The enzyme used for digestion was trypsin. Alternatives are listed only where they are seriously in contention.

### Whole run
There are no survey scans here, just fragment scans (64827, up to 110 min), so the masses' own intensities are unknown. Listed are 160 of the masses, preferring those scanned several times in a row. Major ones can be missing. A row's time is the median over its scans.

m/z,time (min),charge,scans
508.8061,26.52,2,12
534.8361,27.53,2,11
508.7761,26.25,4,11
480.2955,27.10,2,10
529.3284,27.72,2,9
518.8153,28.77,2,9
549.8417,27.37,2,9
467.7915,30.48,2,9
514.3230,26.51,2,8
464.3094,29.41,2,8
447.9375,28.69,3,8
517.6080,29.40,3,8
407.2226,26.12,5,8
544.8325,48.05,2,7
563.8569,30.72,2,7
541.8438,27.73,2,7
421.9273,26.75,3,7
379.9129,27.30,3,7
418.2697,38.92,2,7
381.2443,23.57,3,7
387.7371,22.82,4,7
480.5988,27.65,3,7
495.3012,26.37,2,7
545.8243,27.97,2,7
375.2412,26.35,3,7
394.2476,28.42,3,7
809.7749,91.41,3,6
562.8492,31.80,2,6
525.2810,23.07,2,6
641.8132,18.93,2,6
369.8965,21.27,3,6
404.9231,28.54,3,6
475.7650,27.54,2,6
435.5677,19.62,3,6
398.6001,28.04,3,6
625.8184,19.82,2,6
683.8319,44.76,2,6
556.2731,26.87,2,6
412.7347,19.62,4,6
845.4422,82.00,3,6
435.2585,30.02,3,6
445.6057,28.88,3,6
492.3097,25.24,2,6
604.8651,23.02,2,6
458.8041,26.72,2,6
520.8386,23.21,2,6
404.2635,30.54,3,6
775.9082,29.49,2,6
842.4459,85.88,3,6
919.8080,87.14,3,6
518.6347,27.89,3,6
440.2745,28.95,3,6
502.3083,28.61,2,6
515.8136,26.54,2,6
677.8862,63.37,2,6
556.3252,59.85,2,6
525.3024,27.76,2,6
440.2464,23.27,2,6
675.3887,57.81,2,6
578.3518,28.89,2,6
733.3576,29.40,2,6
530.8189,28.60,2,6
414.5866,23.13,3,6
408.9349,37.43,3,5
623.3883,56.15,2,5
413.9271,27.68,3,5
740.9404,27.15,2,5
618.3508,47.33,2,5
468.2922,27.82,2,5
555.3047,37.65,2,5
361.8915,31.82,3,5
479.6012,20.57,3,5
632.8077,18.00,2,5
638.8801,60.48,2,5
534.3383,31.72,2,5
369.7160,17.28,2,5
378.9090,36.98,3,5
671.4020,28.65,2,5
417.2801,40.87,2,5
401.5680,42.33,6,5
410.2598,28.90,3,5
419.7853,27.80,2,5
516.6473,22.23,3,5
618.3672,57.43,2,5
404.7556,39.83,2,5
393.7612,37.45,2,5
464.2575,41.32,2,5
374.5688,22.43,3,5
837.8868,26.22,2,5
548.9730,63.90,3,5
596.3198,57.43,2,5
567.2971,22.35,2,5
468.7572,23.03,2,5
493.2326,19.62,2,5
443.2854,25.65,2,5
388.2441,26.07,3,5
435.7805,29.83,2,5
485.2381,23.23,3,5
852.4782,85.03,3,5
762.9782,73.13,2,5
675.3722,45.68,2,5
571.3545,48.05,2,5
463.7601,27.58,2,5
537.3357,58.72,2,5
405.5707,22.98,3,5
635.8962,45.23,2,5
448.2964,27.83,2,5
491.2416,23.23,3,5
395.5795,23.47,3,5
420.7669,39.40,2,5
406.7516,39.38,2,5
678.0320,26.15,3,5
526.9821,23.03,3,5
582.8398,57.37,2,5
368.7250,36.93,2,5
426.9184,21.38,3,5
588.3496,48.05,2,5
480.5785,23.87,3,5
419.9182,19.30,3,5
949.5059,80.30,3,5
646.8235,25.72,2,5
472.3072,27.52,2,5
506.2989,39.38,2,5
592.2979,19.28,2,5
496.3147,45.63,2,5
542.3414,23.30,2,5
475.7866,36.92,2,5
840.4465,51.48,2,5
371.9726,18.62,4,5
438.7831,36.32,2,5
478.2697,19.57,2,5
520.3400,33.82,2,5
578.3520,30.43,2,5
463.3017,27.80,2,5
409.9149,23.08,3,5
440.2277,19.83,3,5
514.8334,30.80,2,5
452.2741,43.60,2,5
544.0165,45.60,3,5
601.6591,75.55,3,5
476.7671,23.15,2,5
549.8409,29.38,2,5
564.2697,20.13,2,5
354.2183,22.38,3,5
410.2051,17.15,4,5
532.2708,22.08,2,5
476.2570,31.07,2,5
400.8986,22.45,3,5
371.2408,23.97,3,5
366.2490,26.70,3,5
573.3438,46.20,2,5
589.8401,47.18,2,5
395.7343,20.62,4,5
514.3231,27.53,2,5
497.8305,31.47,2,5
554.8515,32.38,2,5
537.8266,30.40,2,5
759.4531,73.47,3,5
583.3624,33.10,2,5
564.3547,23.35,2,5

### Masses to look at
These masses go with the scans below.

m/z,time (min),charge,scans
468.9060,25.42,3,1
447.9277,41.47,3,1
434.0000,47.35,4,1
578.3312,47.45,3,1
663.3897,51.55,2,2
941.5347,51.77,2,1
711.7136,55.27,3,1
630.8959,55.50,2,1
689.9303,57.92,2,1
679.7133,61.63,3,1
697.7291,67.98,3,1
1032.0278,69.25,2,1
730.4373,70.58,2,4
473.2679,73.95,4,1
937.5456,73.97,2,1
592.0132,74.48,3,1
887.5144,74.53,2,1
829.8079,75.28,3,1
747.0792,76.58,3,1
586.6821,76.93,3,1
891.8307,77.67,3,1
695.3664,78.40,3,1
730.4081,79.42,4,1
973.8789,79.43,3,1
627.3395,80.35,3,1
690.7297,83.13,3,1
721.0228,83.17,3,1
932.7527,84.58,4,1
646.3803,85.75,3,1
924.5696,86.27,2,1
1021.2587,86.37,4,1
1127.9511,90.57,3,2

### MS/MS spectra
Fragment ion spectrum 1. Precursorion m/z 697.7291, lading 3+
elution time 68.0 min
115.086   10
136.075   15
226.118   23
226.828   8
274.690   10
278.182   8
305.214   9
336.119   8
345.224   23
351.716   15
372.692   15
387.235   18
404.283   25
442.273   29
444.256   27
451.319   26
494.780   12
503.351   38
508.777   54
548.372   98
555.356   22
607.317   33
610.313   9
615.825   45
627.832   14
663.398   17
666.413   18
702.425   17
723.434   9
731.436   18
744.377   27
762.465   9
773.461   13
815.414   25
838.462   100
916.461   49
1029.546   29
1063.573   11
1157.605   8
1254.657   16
Interpreted peaks:
548.37: y2
508.78: b6++
615.83: b8++
607.32: b8-NH3++
442.27: b1
444.26: b5++
451.32: y1
555.36: b2
387.24: b4++
702.43: b3
663.40: y3
351.72: b3++
773.46: b4
274.69: y2++
305.21: tag ion
762.47: y4
278.18: b2++
Hits:
- [+304.2071]-HLFANEVDVVDPK[+304.2071] (confidence 0.99)
Probable co-eluting peptide: [+304.2071]-VVYGDPQLTAHFDAVR, charge 3, m/z 698.04; its peaks: y3 345.22, b2 503.35, b3 666.41, b4 723.43, y6 744.38, y7 815.41, b5 838.46, y8 916.46, y9 1029.55, b7 1063.57, y10 1157.61, y11 1254.66

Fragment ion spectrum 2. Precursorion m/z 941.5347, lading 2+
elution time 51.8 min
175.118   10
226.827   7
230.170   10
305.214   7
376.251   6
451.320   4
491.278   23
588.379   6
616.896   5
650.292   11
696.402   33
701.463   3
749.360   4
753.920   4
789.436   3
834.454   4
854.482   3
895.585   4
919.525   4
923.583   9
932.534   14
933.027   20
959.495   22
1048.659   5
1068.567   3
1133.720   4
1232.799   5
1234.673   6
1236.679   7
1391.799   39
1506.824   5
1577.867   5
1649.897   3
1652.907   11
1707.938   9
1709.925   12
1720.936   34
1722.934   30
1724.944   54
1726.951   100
Interpreted peaks:
1391.80: y10
696.40: y10++
491.28: b2
959.50: y9
933.03: precursor-NH3++
932.53: precursor-H2O++
650.29: y6
175.12: y1
923.58: b3
305.21: tag ion
376.25: b1
1506.82: y11
616.90: b6++
1133.72: b5
895.59: a3
753.92: y11++
749.36: y7
854.48: b11++
Hits:
- [+304.2071]-ADK[+304.2071]PLVGTGMER (confidence 0.99)
Probable co-eluting peptide: [+304.2071]-VAEETPHLIHK[+304.2071], charge 2, m/z 941.56; its peaks: y1 451.32, y2 588.38, y3 701.46, b5 834.45, y6 1048.66, b7 1068.57

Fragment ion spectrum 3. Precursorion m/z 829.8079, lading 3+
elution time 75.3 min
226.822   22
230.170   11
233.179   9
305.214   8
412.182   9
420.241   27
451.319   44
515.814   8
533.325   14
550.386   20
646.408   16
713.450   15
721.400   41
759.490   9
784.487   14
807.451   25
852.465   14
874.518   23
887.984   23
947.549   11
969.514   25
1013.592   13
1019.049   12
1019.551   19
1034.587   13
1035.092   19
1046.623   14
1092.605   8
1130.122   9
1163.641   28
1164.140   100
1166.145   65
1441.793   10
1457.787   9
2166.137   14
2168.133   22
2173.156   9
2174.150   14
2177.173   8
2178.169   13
Interpreted peaks:
451.32: y1
721.40: b10++
420.24: b1
807.45: y11++
969.51: b14++
874.52: b5
887.98: b13++
550.39: y2
1035.09: y15++ isotope
1019.55: b15++ isotope
646.41: b3
713.45: y3
784.49: y4
1046.62: y6
852.47: b12++
533.33: b2
1013.59: b6-NH3
1034.59: y15++
1019.05: b15++
947.55: y5
1441.79: b10
412.18: int(PQAD)
759.49: b4
1457.79: y10
515.81: b6++
305.21: tag ion
Hits:
- [+304.2071]-DIIIDRPQADVYAYVK[+304.2071] (confidence 0.99)

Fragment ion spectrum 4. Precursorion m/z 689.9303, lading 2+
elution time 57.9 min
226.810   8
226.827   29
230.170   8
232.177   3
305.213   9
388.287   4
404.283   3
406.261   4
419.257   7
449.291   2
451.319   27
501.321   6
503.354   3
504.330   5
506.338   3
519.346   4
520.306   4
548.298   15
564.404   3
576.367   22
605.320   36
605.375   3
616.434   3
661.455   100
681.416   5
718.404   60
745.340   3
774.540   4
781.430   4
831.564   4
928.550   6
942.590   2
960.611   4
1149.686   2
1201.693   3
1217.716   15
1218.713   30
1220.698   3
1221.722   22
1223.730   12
Interpreted peaks:
661.46: y3
718.40: b4
605.32: b3
451.32: y1
548.30: b2
305.21: tag ion
419.26: b1
928.55: b6
681.42: precursor-NH3++
831.56: y5
520.31: a2
774.54: y4
960.61: y6
564.40: y2
942.59: y6-H2O
Hits:
- [+304.2071]-NEGIPLK[+304.2071] (confidence 0.99)

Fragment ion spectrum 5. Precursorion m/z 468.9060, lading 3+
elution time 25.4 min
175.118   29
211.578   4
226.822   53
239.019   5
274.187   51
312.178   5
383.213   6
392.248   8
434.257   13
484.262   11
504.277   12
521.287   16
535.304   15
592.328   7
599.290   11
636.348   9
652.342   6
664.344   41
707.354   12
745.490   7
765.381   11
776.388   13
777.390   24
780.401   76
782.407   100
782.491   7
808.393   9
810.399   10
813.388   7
Interpreted peaks:
175.12: y1
521.29: b2
707.35: b4
484.26: y4
599.29: y5
392.25: b1
592.33: b3
813.39: y7
383.21: y3
312.18: y2
Hits:
- [+304.2071]-SQ[+0.9840]ADVDTAHR (confidence 0.99)

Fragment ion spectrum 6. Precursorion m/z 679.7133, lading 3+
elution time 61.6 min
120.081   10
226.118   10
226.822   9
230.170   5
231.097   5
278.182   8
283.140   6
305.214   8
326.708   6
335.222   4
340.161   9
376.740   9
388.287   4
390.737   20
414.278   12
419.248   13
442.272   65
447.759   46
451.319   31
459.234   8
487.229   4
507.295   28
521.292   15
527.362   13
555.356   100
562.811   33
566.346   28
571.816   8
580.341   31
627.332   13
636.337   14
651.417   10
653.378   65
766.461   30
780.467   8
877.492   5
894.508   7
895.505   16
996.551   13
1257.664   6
Interpreted peaks:
555.36: b2
653.38: y3
442.27: b1
447.76: b6++
562.81: b8-H2O++
451.32: y1
766.46: y4
566.35: y2
390.74: b4++
895.51: y5
521.29: b7++
636.34: b9++
419.25: b5++
527.36: a2
627.33: b9-H2O++
996.55: y6
414.28: a1
226.12: int(PQ)
120.08: imm. F
340.16: int(PQGG)
571.82: b8++
780.47: b4
278.18: b2++
305.21: tag ion
894.51: b6
326.71: b3++
283.14: int(PQG)
1257.66: y9
877.49: b6-NH3
231.10: int(TE)
487.23: int(PQGGF)
Hits:
- [+304.2071]-HLPQGGFTELSDK[+304.2071] (confidence 0.99)

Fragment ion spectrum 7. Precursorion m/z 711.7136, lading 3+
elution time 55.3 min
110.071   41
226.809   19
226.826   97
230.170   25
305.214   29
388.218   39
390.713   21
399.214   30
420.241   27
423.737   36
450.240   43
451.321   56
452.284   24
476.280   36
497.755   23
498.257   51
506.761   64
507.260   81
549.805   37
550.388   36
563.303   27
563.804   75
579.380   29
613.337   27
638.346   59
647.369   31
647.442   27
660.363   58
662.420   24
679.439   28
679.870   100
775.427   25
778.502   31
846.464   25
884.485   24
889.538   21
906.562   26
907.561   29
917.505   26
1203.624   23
Interpreted peaks:
451.32: y1
647.37: b3
579.38: y2
305.21: tag ion
420.24: b1
917.51: b6
775.43: b4
846.46: b5
884.49: y5
662.42: y3-CH4SO
390.71: y4-NH3++
Hits:
- [+304.2071]-DINQAAGQFSAM[+15.9949]QK[+304.2071] (confidence 0.99)

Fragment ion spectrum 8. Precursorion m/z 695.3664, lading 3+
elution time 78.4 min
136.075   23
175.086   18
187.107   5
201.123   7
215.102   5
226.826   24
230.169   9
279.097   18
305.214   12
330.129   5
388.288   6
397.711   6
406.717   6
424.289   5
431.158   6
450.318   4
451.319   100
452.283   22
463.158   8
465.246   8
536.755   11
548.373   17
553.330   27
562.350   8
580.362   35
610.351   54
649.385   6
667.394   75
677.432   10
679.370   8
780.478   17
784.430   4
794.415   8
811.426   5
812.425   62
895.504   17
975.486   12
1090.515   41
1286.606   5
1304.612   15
Interpreted peaks:
451.32: y1
667.39: y3
580.36: y2
136.08: imm. Y
895.50: y5
780.48: y4
1304.61: b9
305.21: tag ion
679.37: b4
562.35: y2-H2O
201.12: int(IS)
649.39: y3-H2O
1286.61: b9-H2O
Hits:
- [+304.2071]-GM[+15.9949]IGYFAEDISEK[+304.2071] (confidence 0.50)
- [+304.2071]-GM[+15.9949]IGYFAEIDSEK[+304.2071] (confidence 0.25)
- anything else (confidence 0.25)
Two adjacent residues could be the other way round.

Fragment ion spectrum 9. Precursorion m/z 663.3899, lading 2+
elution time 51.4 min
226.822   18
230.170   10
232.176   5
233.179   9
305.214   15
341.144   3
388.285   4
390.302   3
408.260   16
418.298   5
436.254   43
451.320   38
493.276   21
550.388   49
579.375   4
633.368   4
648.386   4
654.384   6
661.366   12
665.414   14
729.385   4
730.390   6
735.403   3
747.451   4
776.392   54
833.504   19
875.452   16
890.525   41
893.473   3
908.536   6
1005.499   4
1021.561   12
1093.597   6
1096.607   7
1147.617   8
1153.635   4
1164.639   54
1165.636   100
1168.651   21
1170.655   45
Interpreted peaks:
776.39: b5
550.39: y2
436.25: b1
890.53: y6
451.32: y1
493.28: b2
833.50: y5
875.45: b6
408.26: a1
305.21: tag ion
665.41: y3
661.37: b4
654.38: precursor-H2O++
648.39: y3-NH3
633.37: a4
341.14: int(GPAD)
Hits:
- [+304.2071]-MGPADVK[+304.2071] (confidence 0.99)

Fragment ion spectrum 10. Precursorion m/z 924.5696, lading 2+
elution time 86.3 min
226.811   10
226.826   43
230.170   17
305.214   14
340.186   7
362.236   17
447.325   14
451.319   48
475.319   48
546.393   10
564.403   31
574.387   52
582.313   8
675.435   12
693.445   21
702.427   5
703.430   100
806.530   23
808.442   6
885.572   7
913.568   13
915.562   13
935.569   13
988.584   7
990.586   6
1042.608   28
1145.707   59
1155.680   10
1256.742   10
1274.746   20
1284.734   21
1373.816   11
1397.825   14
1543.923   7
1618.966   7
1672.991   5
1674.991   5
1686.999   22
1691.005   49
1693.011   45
Interpreted peaks:
703.43: b4
1145.71: y7
574.39: b3
475.32: b2
451.32: y1
564.40: y2
1042.61: b7
806.53: y4
693.45: y3
1284.73: b9
1274.75: y8
362.24: b1
447.33: a2
1397.83: b10
305.21: tag ion
915.56: precursor-H2O++
935.57: y5
913.57: b6
675.44: y3-H2O
1373.82: y9
1256.74: y8-H2O
546.39: a3
582.31: int(PLELE)
340.19: int(EPL)
885.57: a6
Hits:
- [+304.2071]-GLVEPLELELK[+304.2071] (confidence 0.99)

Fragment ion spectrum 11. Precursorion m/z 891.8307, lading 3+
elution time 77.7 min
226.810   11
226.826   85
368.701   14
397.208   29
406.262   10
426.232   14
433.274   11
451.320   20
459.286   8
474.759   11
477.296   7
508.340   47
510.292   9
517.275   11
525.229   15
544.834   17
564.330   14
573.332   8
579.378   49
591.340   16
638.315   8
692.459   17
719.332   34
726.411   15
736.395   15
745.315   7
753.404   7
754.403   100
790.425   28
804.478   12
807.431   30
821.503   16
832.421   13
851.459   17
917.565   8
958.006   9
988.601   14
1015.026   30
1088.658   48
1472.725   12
Interpreted peaks:
754.40: b4
579.38: y3
1088.66: y8
508.34: y2
397.21: int(PGLE)
451.32: y1
544.83: y8++
692.46: y4
851.46: b5
591.34: b3
821.50: y5
525.23: int(PPGASD)
726.41: a4
736.40: b4-H2O
1472.73: b12
804.48: y5-NH3
517.28: int(PPPPGA)
433.27: b1
510.29: int(PGLEI)
917.57: y6-NH3
459.29: y6-NH3++
573.33: b3-H2O
Hits:
- [+304.2071]-QGTYPPPPGASDIPGLEIAGK[+304.2071] (confidence 0.99)

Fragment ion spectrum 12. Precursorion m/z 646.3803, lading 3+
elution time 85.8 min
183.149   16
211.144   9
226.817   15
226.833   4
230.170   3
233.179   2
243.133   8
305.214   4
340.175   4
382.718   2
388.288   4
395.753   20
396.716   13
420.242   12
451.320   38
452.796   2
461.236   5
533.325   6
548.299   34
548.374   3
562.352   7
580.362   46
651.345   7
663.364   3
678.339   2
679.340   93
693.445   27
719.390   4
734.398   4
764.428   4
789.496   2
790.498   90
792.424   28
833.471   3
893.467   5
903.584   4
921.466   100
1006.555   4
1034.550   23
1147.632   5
Interpreted peaks:
921.47: b5
679.34: b3
790.50: y4
580.36: y2
451.32: y1
548.30: b2
792.42: b4
693.45: y3
1034.55: b6
395.75: y4++
183.15: int(LP-CO)
420.24: b1
211.14: int(LP)
243.13: int(IE)
651.35: a3
562.35: y2-H2O
893.47: a5
1147.63: b7
305.21: tag ion
903.58: y5
764.43: a4
1006.56: a6
Hits:
- [+304.2071]-DQMIEILPLEK[+304.2071] (confidence 0.99)

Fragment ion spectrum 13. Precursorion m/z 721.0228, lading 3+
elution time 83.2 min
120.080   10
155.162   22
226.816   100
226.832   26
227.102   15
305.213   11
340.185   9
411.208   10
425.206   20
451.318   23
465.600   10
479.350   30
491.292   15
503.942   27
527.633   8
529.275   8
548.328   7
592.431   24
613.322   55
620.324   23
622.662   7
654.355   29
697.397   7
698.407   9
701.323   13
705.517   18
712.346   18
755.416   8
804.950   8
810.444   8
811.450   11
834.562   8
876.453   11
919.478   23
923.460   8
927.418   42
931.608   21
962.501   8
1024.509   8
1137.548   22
Interpreted peaks:
927.42: y7
654.36: b2
1137.55: y9
491.29: b1
701.32: y5
305.21: tag ion
120.08: imm. F
923.46: b5
1024.51: b6
Hits:
- [+304.2071]-WYPDGTPLPEFYSER (confidence 0.90)

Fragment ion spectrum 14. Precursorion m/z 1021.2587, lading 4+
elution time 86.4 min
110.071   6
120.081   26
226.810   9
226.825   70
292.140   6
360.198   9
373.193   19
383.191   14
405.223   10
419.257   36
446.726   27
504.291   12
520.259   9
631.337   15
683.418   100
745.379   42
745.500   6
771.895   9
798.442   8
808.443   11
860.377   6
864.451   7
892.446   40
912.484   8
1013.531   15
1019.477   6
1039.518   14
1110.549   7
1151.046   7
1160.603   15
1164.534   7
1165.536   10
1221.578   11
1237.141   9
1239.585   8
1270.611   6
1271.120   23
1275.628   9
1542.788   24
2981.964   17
Interpreted peaks:
683.42: y6
745.38: b4
892.45: b5
419.26: b1
120.08: imm. F
1542.79: y14
1160.60: y10
1013.53: y9
631.34: b3
1039.52: b6
383.19: int(PGLD)
504.29: int(PGHIV)
1221.58: b8-H2O
405.22: int(PGHI)
1275.63: y11
771.90: y14++
360.20: y3
912.48: y8
798.44: y7
1239.59: b8
1110.55: b7
1164.53: b18++
864.45: a5
110.07: imm. H
292.14: int(HPG)
1270.61: b20++
Hits:
- [+304.2071]-NPDNFFAENEQAAFHPGHIVPGLDFTNDPLLQGR (confidence 0.90)

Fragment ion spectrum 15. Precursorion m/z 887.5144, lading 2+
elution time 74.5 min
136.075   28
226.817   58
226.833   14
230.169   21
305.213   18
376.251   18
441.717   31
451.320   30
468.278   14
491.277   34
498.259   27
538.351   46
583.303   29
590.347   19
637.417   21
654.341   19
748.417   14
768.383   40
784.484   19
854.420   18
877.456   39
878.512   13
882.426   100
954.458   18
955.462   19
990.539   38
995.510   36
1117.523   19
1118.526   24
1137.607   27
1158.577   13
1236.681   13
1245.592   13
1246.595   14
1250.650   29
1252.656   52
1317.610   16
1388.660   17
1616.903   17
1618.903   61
Interpreted peaks:
538.35: y2
877.46: b6
990.54: b7
491.28: b2
451.32: y1
1137.61: b8
637.42: y3
590.35: b3
784.48: y4
305.21: tag ion
376.25: b1
748.42: b5
878.51: precursor-H2O++
1236.68: b9
Hits:
- [+304.2071]-ADVSAELFVSK[+304.2071] (confidence 0.99)
Probable co-eluting peptide: [+304.2071]-YDANNIYLAAQYTQTYNATR, charge 3, m/z 886.77; its peaks: b2 583.30, b3 654.34, b4 768.38, b5 882.43, y8 954.46, b6 995.51, y9 1117.52, b7 1158.58, y10 1245.59

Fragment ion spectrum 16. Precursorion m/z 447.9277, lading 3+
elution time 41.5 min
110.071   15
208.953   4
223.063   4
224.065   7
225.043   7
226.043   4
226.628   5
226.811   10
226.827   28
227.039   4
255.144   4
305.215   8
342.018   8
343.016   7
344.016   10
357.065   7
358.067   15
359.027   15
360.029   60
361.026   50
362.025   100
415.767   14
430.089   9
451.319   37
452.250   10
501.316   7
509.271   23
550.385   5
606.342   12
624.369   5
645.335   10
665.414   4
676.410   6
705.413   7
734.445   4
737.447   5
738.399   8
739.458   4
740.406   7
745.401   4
Compared with scan 9, the neutral mass is about 16.00 Da heavier. Recurring here: scan 9's y1, y2 and y3. Moved by the same mass: that scan's b1 to 452.25, b2 to 509.27.
Interpreted peaks:
451.32: y1
509.27: b2
452.25: b1
305.22: tag ion
550.39: y2
665.41: y3
Hits:
- [+304.2071]-M[+15.9949]GPADVK[+304.2071] (confidence 0.80)
- [+304.2071]-GM[+15.9949]PADVK[+304.2071] (confidence 0.10)
Another sequence also explains some of the peaks.

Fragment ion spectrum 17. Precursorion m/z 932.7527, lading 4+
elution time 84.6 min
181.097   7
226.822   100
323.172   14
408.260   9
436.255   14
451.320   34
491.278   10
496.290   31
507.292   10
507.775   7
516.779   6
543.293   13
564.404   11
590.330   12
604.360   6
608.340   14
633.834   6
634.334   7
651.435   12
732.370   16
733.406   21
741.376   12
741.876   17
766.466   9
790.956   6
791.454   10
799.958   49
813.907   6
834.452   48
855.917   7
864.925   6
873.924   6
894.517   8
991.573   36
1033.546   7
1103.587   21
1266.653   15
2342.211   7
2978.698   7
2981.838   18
Interpreted peaks:
799.96: y14++
834.45: b5
991.57: y7
451.32: y1
496.29: y7++
733.41: b4
1103.59: b8
1266.65: b9
323.17: int(PPGA)
436.26: int(PPGAI)
651.44: y3
564.40: y2
791.45: y14-H2O++ isotope
491.28: b2
507.29: int(PPGAIA)
766.47: y4
894.52: y6
604.36: b3
790.96: y14-H2O++
Hits:
- [+304.2071]-ADLETPTAYNTYTITGLPPGAIATPGADSLK[+304.2071] (confidence 0.90)

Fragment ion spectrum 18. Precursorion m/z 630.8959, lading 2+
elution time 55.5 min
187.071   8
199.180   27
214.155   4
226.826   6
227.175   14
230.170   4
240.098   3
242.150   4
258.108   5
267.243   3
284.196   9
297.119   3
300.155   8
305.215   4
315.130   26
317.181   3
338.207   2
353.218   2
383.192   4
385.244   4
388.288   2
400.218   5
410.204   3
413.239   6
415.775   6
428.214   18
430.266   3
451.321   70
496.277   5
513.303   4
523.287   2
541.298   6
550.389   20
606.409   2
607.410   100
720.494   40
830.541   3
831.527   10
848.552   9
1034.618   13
Interpreted peaks:
607.41: y3
451.32: y1
720.49: y4
199.18: a2
315.13: int(GEQ)
550.39: y2
428.21: int(IGEQ)
227.18: b2
1034.62: y7
831.53: y5-NH3
848.55: y5
284.20: b3
187.07: int(GE)
300.16: int(IGE)
413.24: b4
541.30: b5
258.11: int(EQ)
385.24: a4
513.30: a5
214.16: int(QL-CO)
242.15: int(QL)
305.22: tag ion
240.10: int(EQ-H2O)
297.12: int(GEQ-H2O)
523.29: b5-H2O
Hits:
- IIGEQLGVK[+304.2071] (confidence 0.99)

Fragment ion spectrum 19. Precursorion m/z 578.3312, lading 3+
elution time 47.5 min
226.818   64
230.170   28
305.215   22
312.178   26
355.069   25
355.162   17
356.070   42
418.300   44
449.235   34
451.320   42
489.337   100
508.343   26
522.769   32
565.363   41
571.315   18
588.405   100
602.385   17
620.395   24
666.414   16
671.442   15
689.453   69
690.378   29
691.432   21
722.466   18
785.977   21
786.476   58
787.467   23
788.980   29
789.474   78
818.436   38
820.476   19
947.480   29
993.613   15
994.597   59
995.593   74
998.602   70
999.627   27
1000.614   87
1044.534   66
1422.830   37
Interpreted peaks:
489.34: b2
588.41: b3
689.45: b4
1044.53: y8
418.30: b1
818.44: y6
449.24: y3
522.77: y8++
690.38: y5
947.48: y7
312.18: y2
305.22: tag ion
355.16: int(PEQ)
671.44: b4-H2O
Hits:
- [+304.2071]-IAVTPEQLQHHR (confidence 0.99)

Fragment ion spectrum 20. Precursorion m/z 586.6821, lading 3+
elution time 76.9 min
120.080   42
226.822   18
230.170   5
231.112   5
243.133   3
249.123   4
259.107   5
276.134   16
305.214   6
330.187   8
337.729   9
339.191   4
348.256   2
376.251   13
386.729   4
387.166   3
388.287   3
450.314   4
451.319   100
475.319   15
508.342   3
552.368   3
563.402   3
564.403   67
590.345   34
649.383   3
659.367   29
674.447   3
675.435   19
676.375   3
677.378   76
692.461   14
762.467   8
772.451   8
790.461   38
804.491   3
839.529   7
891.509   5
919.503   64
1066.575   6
Interpreted peaks:
451.32: y1
677.38: b4
564.40: y2
919.50: b6
120.08: imm. F
790.46: b5
590.35: b3
659.37: b4-H2O
675.44: y3-NH3
276.13: int(FQ)
475.32: b2
692.46: y3
376.25: b1
772.45: b5-H2O
762.47: a5
839.53: y4
305.21: tag ion
1066.58: b7
891.51: a6
649.38: a4
243.13: int(LE)
674.45: y3-H2O
348.26: a1
Hits:
- [+304.2071]-AVDSLEFQIK[+304.2071] (confidence 0.99)

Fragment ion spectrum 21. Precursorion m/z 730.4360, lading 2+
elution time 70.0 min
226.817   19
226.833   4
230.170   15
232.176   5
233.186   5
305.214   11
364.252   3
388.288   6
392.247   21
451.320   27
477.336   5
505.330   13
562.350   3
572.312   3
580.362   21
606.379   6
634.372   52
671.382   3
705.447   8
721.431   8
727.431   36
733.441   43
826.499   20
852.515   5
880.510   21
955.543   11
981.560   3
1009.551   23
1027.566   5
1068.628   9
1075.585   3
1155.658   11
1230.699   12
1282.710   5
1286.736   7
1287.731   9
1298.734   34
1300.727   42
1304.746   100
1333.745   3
Interpreted peaks:
634.37: b3
733.44: b4
727.43: y3
451.32: y1
1009.55: b6
880.51: b5
392.25: b1
580.36: y2
826.50: y4
505.33: b2
955.54: y5
305.21: tag ion
1068.63: y6
705.45: a4
721.43: precursor-H2O++
606.38: a3
852.52: a5
477.34: a2
364.25: a1
981.56: a6
562.35: y2-H2O
Hits:
- [+304.2071]-SLEVFEK[+304.2071] (confidence 0.99)

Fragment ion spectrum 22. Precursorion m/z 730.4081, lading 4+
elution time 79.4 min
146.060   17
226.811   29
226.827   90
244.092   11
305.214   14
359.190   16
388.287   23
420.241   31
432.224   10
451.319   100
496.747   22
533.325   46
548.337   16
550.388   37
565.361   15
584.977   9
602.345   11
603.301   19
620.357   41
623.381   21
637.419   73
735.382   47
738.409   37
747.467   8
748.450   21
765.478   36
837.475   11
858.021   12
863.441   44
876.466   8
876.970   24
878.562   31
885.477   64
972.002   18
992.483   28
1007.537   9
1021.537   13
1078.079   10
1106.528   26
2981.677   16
Interpreted peaks:
451.32: y1
637.42: y3
735.38: b4
533.33: b2
863.44: b5
620.36: b3
550.39: y2
765.48: y4
420.24: b1
878.56: y5
992.48: b6
1106.53: b7
876.97: b10++
748.45: y4-NH3
548.34: int(DK[+304.2071])
305.21: tag ion
602.35: b3-H2O
244.09: int(DQ)
747.47: y4-H2O
Hits:
- [+304.2071]-DISDQENVDK[+304.2071]WVLQSVK[+304.2071] selected as M+3 (confidence 0.90)

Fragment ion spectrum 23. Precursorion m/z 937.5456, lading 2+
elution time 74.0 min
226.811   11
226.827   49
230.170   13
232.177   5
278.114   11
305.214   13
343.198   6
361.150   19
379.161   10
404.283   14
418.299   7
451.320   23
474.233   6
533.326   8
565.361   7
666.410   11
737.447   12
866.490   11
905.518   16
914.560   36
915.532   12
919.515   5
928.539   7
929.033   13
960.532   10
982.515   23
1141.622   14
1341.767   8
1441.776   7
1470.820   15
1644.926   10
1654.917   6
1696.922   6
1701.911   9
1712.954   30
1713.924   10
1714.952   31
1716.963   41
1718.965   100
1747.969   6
Interpreted peaks:
451.32: y1
982.52: b7
1470.82: y11
404.28: b1
305.21: tag ion
929.03: precursor-NH3++
1341.77: y10
533.33: b2
928.54: precursor-H2O++
Hits:
- [+304.2071]-VEGGVVDLNTLK[+304.2071] with a sodium ion in place of a proton (+21.982 Da) (unlocalised) (confidence 0.40)
- anything else (confidence 0.60)

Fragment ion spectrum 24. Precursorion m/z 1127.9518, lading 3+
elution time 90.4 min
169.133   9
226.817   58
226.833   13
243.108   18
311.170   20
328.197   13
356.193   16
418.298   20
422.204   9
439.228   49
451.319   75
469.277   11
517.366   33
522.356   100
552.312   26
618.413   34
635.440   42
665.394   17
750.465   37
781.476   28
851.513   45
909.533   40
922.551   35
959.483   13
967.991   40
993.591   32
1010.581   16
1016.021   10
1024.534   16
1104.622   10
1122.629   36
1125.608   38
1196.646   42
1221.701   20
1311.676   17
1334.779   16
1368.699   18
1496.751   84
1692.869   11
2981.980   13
Interpreted peaks:
522.36: y2
1496.75: b11
451.32: y1
439.23: int(QPVN)
851.51: y5
635.44: y3
1196.65: b8
909.53: b5
1125.61: b7
750.47: y4
1122.63: y8
922.55: y6
618.41: b3
517.37: b2
993.59: y7
781.48: b4
552.31: int(PVNQI)
418.30: b1
1221.70: y9
311.17: int(PVN)
1368.70: b10
243.11: int(NQ)
665.39: int(PVNQIL)
1311.68: b9
1334.78: y10
356.19: int(NQI)
1010.58: b6
1692.87: b13
469.28: int(NQIL)
1104.62: y8-H2O
Hits:
- [+304.2071]-LVTYQTDAN[+0.9840]GQPVNQILVEAATDIAK[+304.2071] (confidence 0.99)

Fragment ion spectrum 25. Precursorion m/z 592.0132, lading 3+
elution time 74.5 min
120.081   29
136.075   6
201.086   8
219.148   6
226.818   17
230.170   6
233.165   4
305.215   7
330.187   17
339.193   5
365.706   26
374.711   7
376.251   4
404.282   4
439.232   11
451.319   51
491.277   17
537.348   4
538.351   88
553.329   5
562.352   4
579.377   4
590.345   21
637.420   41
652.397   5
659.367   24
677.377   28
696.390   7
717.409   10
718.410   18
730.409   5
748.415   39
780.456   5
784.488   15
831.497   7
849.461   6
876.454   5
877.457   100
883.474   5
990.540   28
Same neutral mass as scan 15, in a different charge state and at about the same time. The peaks in common include that scan's b3, b5, b6, b7, y1, y2, y3 and y4.
Interpreted peaks:
877.46: b6
538.35: y2
451.32: y1
637.42: y3
748.42: b5
120.08: imm. F
990.54: b7
677.38: b4
659.37: b4-H2O
590.35: b3
491.28: b2
784.49: y4
201.09: int(AE)
305.22: tag ion
849.46: a6
730.41: b5-H2O
562.35: a3
376.25: b1
Hits:
- [+304.2071]-ADVSAELFVSK[+304.2071] (confidence 0.99)

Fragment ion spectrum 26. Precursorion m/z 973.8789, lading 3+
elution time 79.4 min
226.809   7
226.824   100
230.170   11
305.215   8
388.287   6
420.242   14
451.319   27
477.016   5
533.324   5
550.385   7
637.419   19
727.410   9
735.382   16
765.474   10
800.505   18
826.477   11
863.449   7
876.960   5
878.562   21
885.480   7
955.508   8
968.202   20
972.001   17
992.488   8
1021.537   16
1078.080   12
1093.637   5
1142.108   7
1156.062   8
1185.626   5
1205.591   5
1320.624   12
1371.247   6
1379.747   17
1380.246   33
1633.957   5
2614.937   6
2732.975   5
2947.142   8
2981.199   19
Interpreted peaks:
451.32: y1
878.56: y5
968.20: precursor-NH3+++
637.42: y3
800.51: y8++
972.00: b11++
735.38: b4
1021.54: b12++
420.24: b1
1320.62: b9
1078.08: b13++
765.47: y4
305.22: tag ion
992.49: b6
863.45: b5
550.39: y2
1142.11: b14++
1205.59: b8
1185.63: b15++
533.32: b2
876.96: b10++
Hits:
- [+304.2071]-DISDQENVDK[+304.2071]W[+3.9949]VLQSVK[+304.2071] (confidence 0.90)

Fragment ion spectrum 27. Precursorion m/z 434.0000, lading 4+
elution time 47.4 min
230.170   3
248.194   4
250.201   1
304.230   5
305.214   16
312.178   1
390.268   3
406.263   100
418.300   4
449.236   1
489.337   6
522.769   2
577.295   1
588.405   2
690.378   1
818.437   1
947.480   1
The same neutral mass as scan 19, in a different charge state and at about the same time. Recurring here: scan 19's b2, b3, y2, y3, y5, y6, y7 and y8++.
Interpreted peaks:
305.21: tag ion
489.34: b2
418.30: b1
588.41: b3
522.77: y8++
818.44: y6
690.38: y5
449.24: y3
947.48: y7
312.18: y2
577.30: y4
Hits:
- [+304.2071]-IAVTPEQLQHHR (confidence 0.90)

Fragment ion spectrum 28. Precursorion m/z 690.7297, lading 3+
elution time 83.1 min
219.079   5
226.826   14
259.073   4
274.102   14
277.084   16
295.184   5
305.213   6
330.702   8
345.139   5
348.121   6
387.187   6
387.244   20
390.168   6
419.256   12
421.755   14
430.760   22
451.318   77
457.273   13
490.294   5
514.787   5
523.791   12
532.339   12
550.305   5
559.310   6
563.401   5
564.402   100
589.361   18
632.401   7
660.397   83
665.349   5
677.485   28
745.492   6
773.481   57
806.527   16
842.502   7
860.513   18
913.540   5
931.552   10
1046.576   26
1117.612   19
Interpreted peaks:
564.40: y2
660.40: b4
451.32: y1
773.48: b5
677.49: y3
1046.58: b8
1117.61: b9
589.36: b3
860.51: b6
277.08: int(M[+15.9949]E)
806.53: y4
274.10: int(SAD)
532.34: b2
419.26: b1
931.55: b7
842.50: b6-H2O
632.40: a4
305.21: tag ion
348.12: int(AM[+15.9949]E)
387.19: int(ISAD)
390.17: int(M[+15.9949]EI)
219.08: int(AM[+15.9949])
345.14: int(SADA)
913.54: b7-H2O
259.07: int(M[+15.9949]E-H2O)
Hits:
- [+304.2071]-NIGAISADAM[+15.9949]EILK[+304.2071] (confidence 0.99)

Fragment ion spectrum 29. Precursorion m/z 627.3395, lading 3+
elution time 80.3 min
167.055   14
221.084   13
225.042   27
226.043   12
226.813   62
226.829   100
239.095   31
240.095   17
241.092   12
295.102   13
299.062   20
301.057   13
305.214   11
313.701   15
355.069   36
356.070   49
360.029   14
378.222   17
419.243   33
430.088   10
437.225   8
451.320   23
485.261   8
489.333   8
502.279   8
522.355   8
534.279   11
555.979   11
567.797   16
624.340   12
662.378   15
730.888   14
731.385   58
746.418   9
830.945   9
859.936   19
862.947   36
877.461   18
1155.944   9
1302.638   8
Interpreted peaks:
731.39: b10++
419.24: y3
877.46: y7
567.80: b7++
730.89: y12++
624.34: b8++
305.21: tag ion
746.42: y6
502.28: b6++
437.23: b5-NH3++
Hits:
- [+304.2071]-DRAENLMIVDLMR (confidence 0.99)

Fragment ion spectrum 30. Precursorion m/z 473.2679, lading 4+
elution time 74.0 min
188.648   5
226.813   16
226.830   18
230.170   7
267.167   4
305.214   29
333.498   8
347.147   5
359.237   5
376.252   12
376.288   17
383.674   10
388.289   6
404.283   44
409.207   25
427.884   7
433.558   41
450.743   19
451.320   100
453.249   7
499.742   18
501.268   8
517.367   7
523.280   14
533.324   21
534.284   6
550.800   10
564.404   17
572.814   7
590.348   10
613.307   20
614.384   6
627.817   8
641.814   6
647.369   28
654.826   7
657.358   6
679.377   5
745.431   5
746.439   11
Interpreted peaks:
451.32: y1
404.28: b1
305.21: tag ion
647.37: b4
533.32: b2
564.40: y2
376.29: a1
523.28: y6++
746.44: b5
590.35: b3
572.81: y7++
679.38: y10++
Hits:
- [+304.2071]-VEGGVVDLNTLK[+304.2071], carrying a calcium ion in place of two protons (+37.947 Da) at an undetermined site (confidence 0.90)

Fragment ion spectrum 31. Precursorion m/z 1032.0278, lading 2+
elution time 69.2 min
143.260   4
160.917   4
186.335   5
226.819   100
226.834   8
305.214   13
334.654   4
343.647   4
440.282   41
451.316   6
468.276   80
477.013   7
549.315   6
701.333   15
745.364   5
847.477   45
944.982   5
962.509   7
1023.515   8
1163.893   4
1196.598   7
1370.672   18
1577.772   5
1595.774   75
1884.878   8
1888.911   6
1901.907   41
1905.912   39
Interpreted peaks:
468.28: b1
1595.77: y15
847.48: y8
440.28: a1
1370.67: y13
305.21: tag ion
1023.52: precursor-NH3++
962.51: y9
1196.60: y11
1888.91: b15
549.32: y5
1577.77: y15-H2O
Hits:
- [+304.2071]-YPQSSYADNALFVAGR (confidence 0.90)

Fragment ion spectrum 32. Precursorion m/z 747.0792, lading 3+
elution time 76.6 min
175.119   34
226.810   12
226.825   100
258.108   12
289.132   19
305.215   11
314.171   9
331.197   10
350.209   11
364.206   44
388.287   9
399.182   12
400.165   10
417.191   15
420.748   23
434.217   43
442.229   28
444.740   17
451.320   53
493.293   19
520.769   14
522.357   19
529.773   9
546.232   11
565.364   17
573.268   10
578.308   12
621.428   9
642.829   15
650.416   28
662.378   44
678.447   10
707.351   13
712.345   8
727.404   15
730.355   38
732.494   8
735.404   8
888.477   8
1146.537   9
Interpreted peaks:
451.32: y1
364.21: b4++
420.75: b5++
493.29: b2
565.36: y2
727.40: b4
642.83: b8++
707.35: b9++
578.31: b7++
305.22: tag ion
678.45: y3
Hits:
- [+304.2071]-TSPHLWEEEFLNK[+304.2071] selected as M+1 (confidence 0.90)

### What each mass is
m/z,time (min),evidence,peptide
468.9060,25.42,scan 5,[+304.2071]-SQ[+0.9840]ADVDTAHR
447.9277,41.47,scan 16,[+304.2071]-M[+15.9949]GPADVK[+304.2071] (uncertain)
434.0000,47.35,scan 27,[+304.2071]-IAVTPEQLQHHR
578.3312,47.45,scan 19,[+304.2071]-IAVTPEQLQHHR
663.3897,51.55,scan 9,[+304.2071]-MGPADVK[+304.2071]
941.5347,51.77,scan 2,[+304.2071]-ADK[+304.2071]PLVGTGMER
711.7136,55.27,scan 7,[+304.2071]-DINQAAGQFSAM[+15.9949]QK[+304.2071]
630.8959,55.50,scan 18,IIGEQLGVK[+304.2071]
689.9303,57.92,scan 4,[+304.2071]-NEGIPLK[+304.2071]
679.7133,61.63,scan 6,[+304.2071]-HLPQGGFTELSDK[+304.2071]
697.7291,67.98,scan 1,[+304.2071]-HLFANEVDVVDPK[+304.2071]
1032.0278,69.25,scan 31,[+304.2071]-YPQSSYADNALFVAGR
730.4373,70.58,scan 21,[+304.2071]-SLEVFEK[+304.2071]
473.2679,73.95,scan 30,[+304.2071]-VEGGVVDLNTLK[+304.2071] + a calcium ion in place of two protons (+37.947 Da) (site open)
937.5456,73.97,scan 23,"[+304.2071]-VEGGVVDLNTLK[+304.2071] and a sodium ion in place of a proton (+21.982 Da), position not fixed by the fragments (only a guess)"
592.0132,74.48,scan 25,[+304.2071]-ADVSAELFVSK[+304.2071]
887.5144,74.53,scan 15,[+304.2071]-ADVSAELFVSK[+304.2071]
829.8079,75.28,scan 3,[+304.2071]-DIIIDRPQADVYAYVK[+304.2071]
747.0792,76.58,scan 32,[+304.2071]-TSPHLWEEEFLNK[+304.2071] selected as M+1
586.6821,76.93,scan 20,[+304.2071]-AVDSLEFQIK[+304.2071]
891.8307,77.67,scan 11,[+304.2071]-QGTYPPPPGASDIPGLEIAGK[+304.2071]
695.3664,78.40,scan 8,[+304.2071]-GM[+15.9949]IGYFAEDISEK[+304.2071] (uncertain)
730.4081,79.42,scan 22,[+304.2071]-DISDQENVDK[+304.2071]WVLQSVK[+304.2071] selected as M+3
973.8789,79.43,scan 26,[+304.2071]-DISDQENVDK[+304.2071]W[+3.9949]VLQSVK[+304.2071]
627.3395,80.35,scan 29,[+304.2071]-DRAENLMIVDLMR
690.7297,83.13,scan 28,[+304.2071]-NIGAISADAM[+15.9949]EILK[+304.2071]
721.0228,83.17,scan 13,[+304.2071]-WYPDGTPLPEFYSER
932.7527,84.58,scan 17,[+304.2071]-ADLETPTAYNTYTITGLPPGAIATPGADSLK[+304.2071]
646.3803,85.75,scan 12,[+304.2071]-DQMIEILPLEK[+304.2071]
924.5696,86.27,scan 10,[+304.2071]-GLVEPLELELK[+304.2071]
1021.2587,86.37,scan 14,[+304.2071]-NPDNFFAENEQAAFHPGHIVPGLDFTNDPLLQGR
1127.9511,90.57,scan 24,[+304.2071]-LVTYQTDAN[+0.9840]GQPVNQILVEAATDIAK[+304.2071]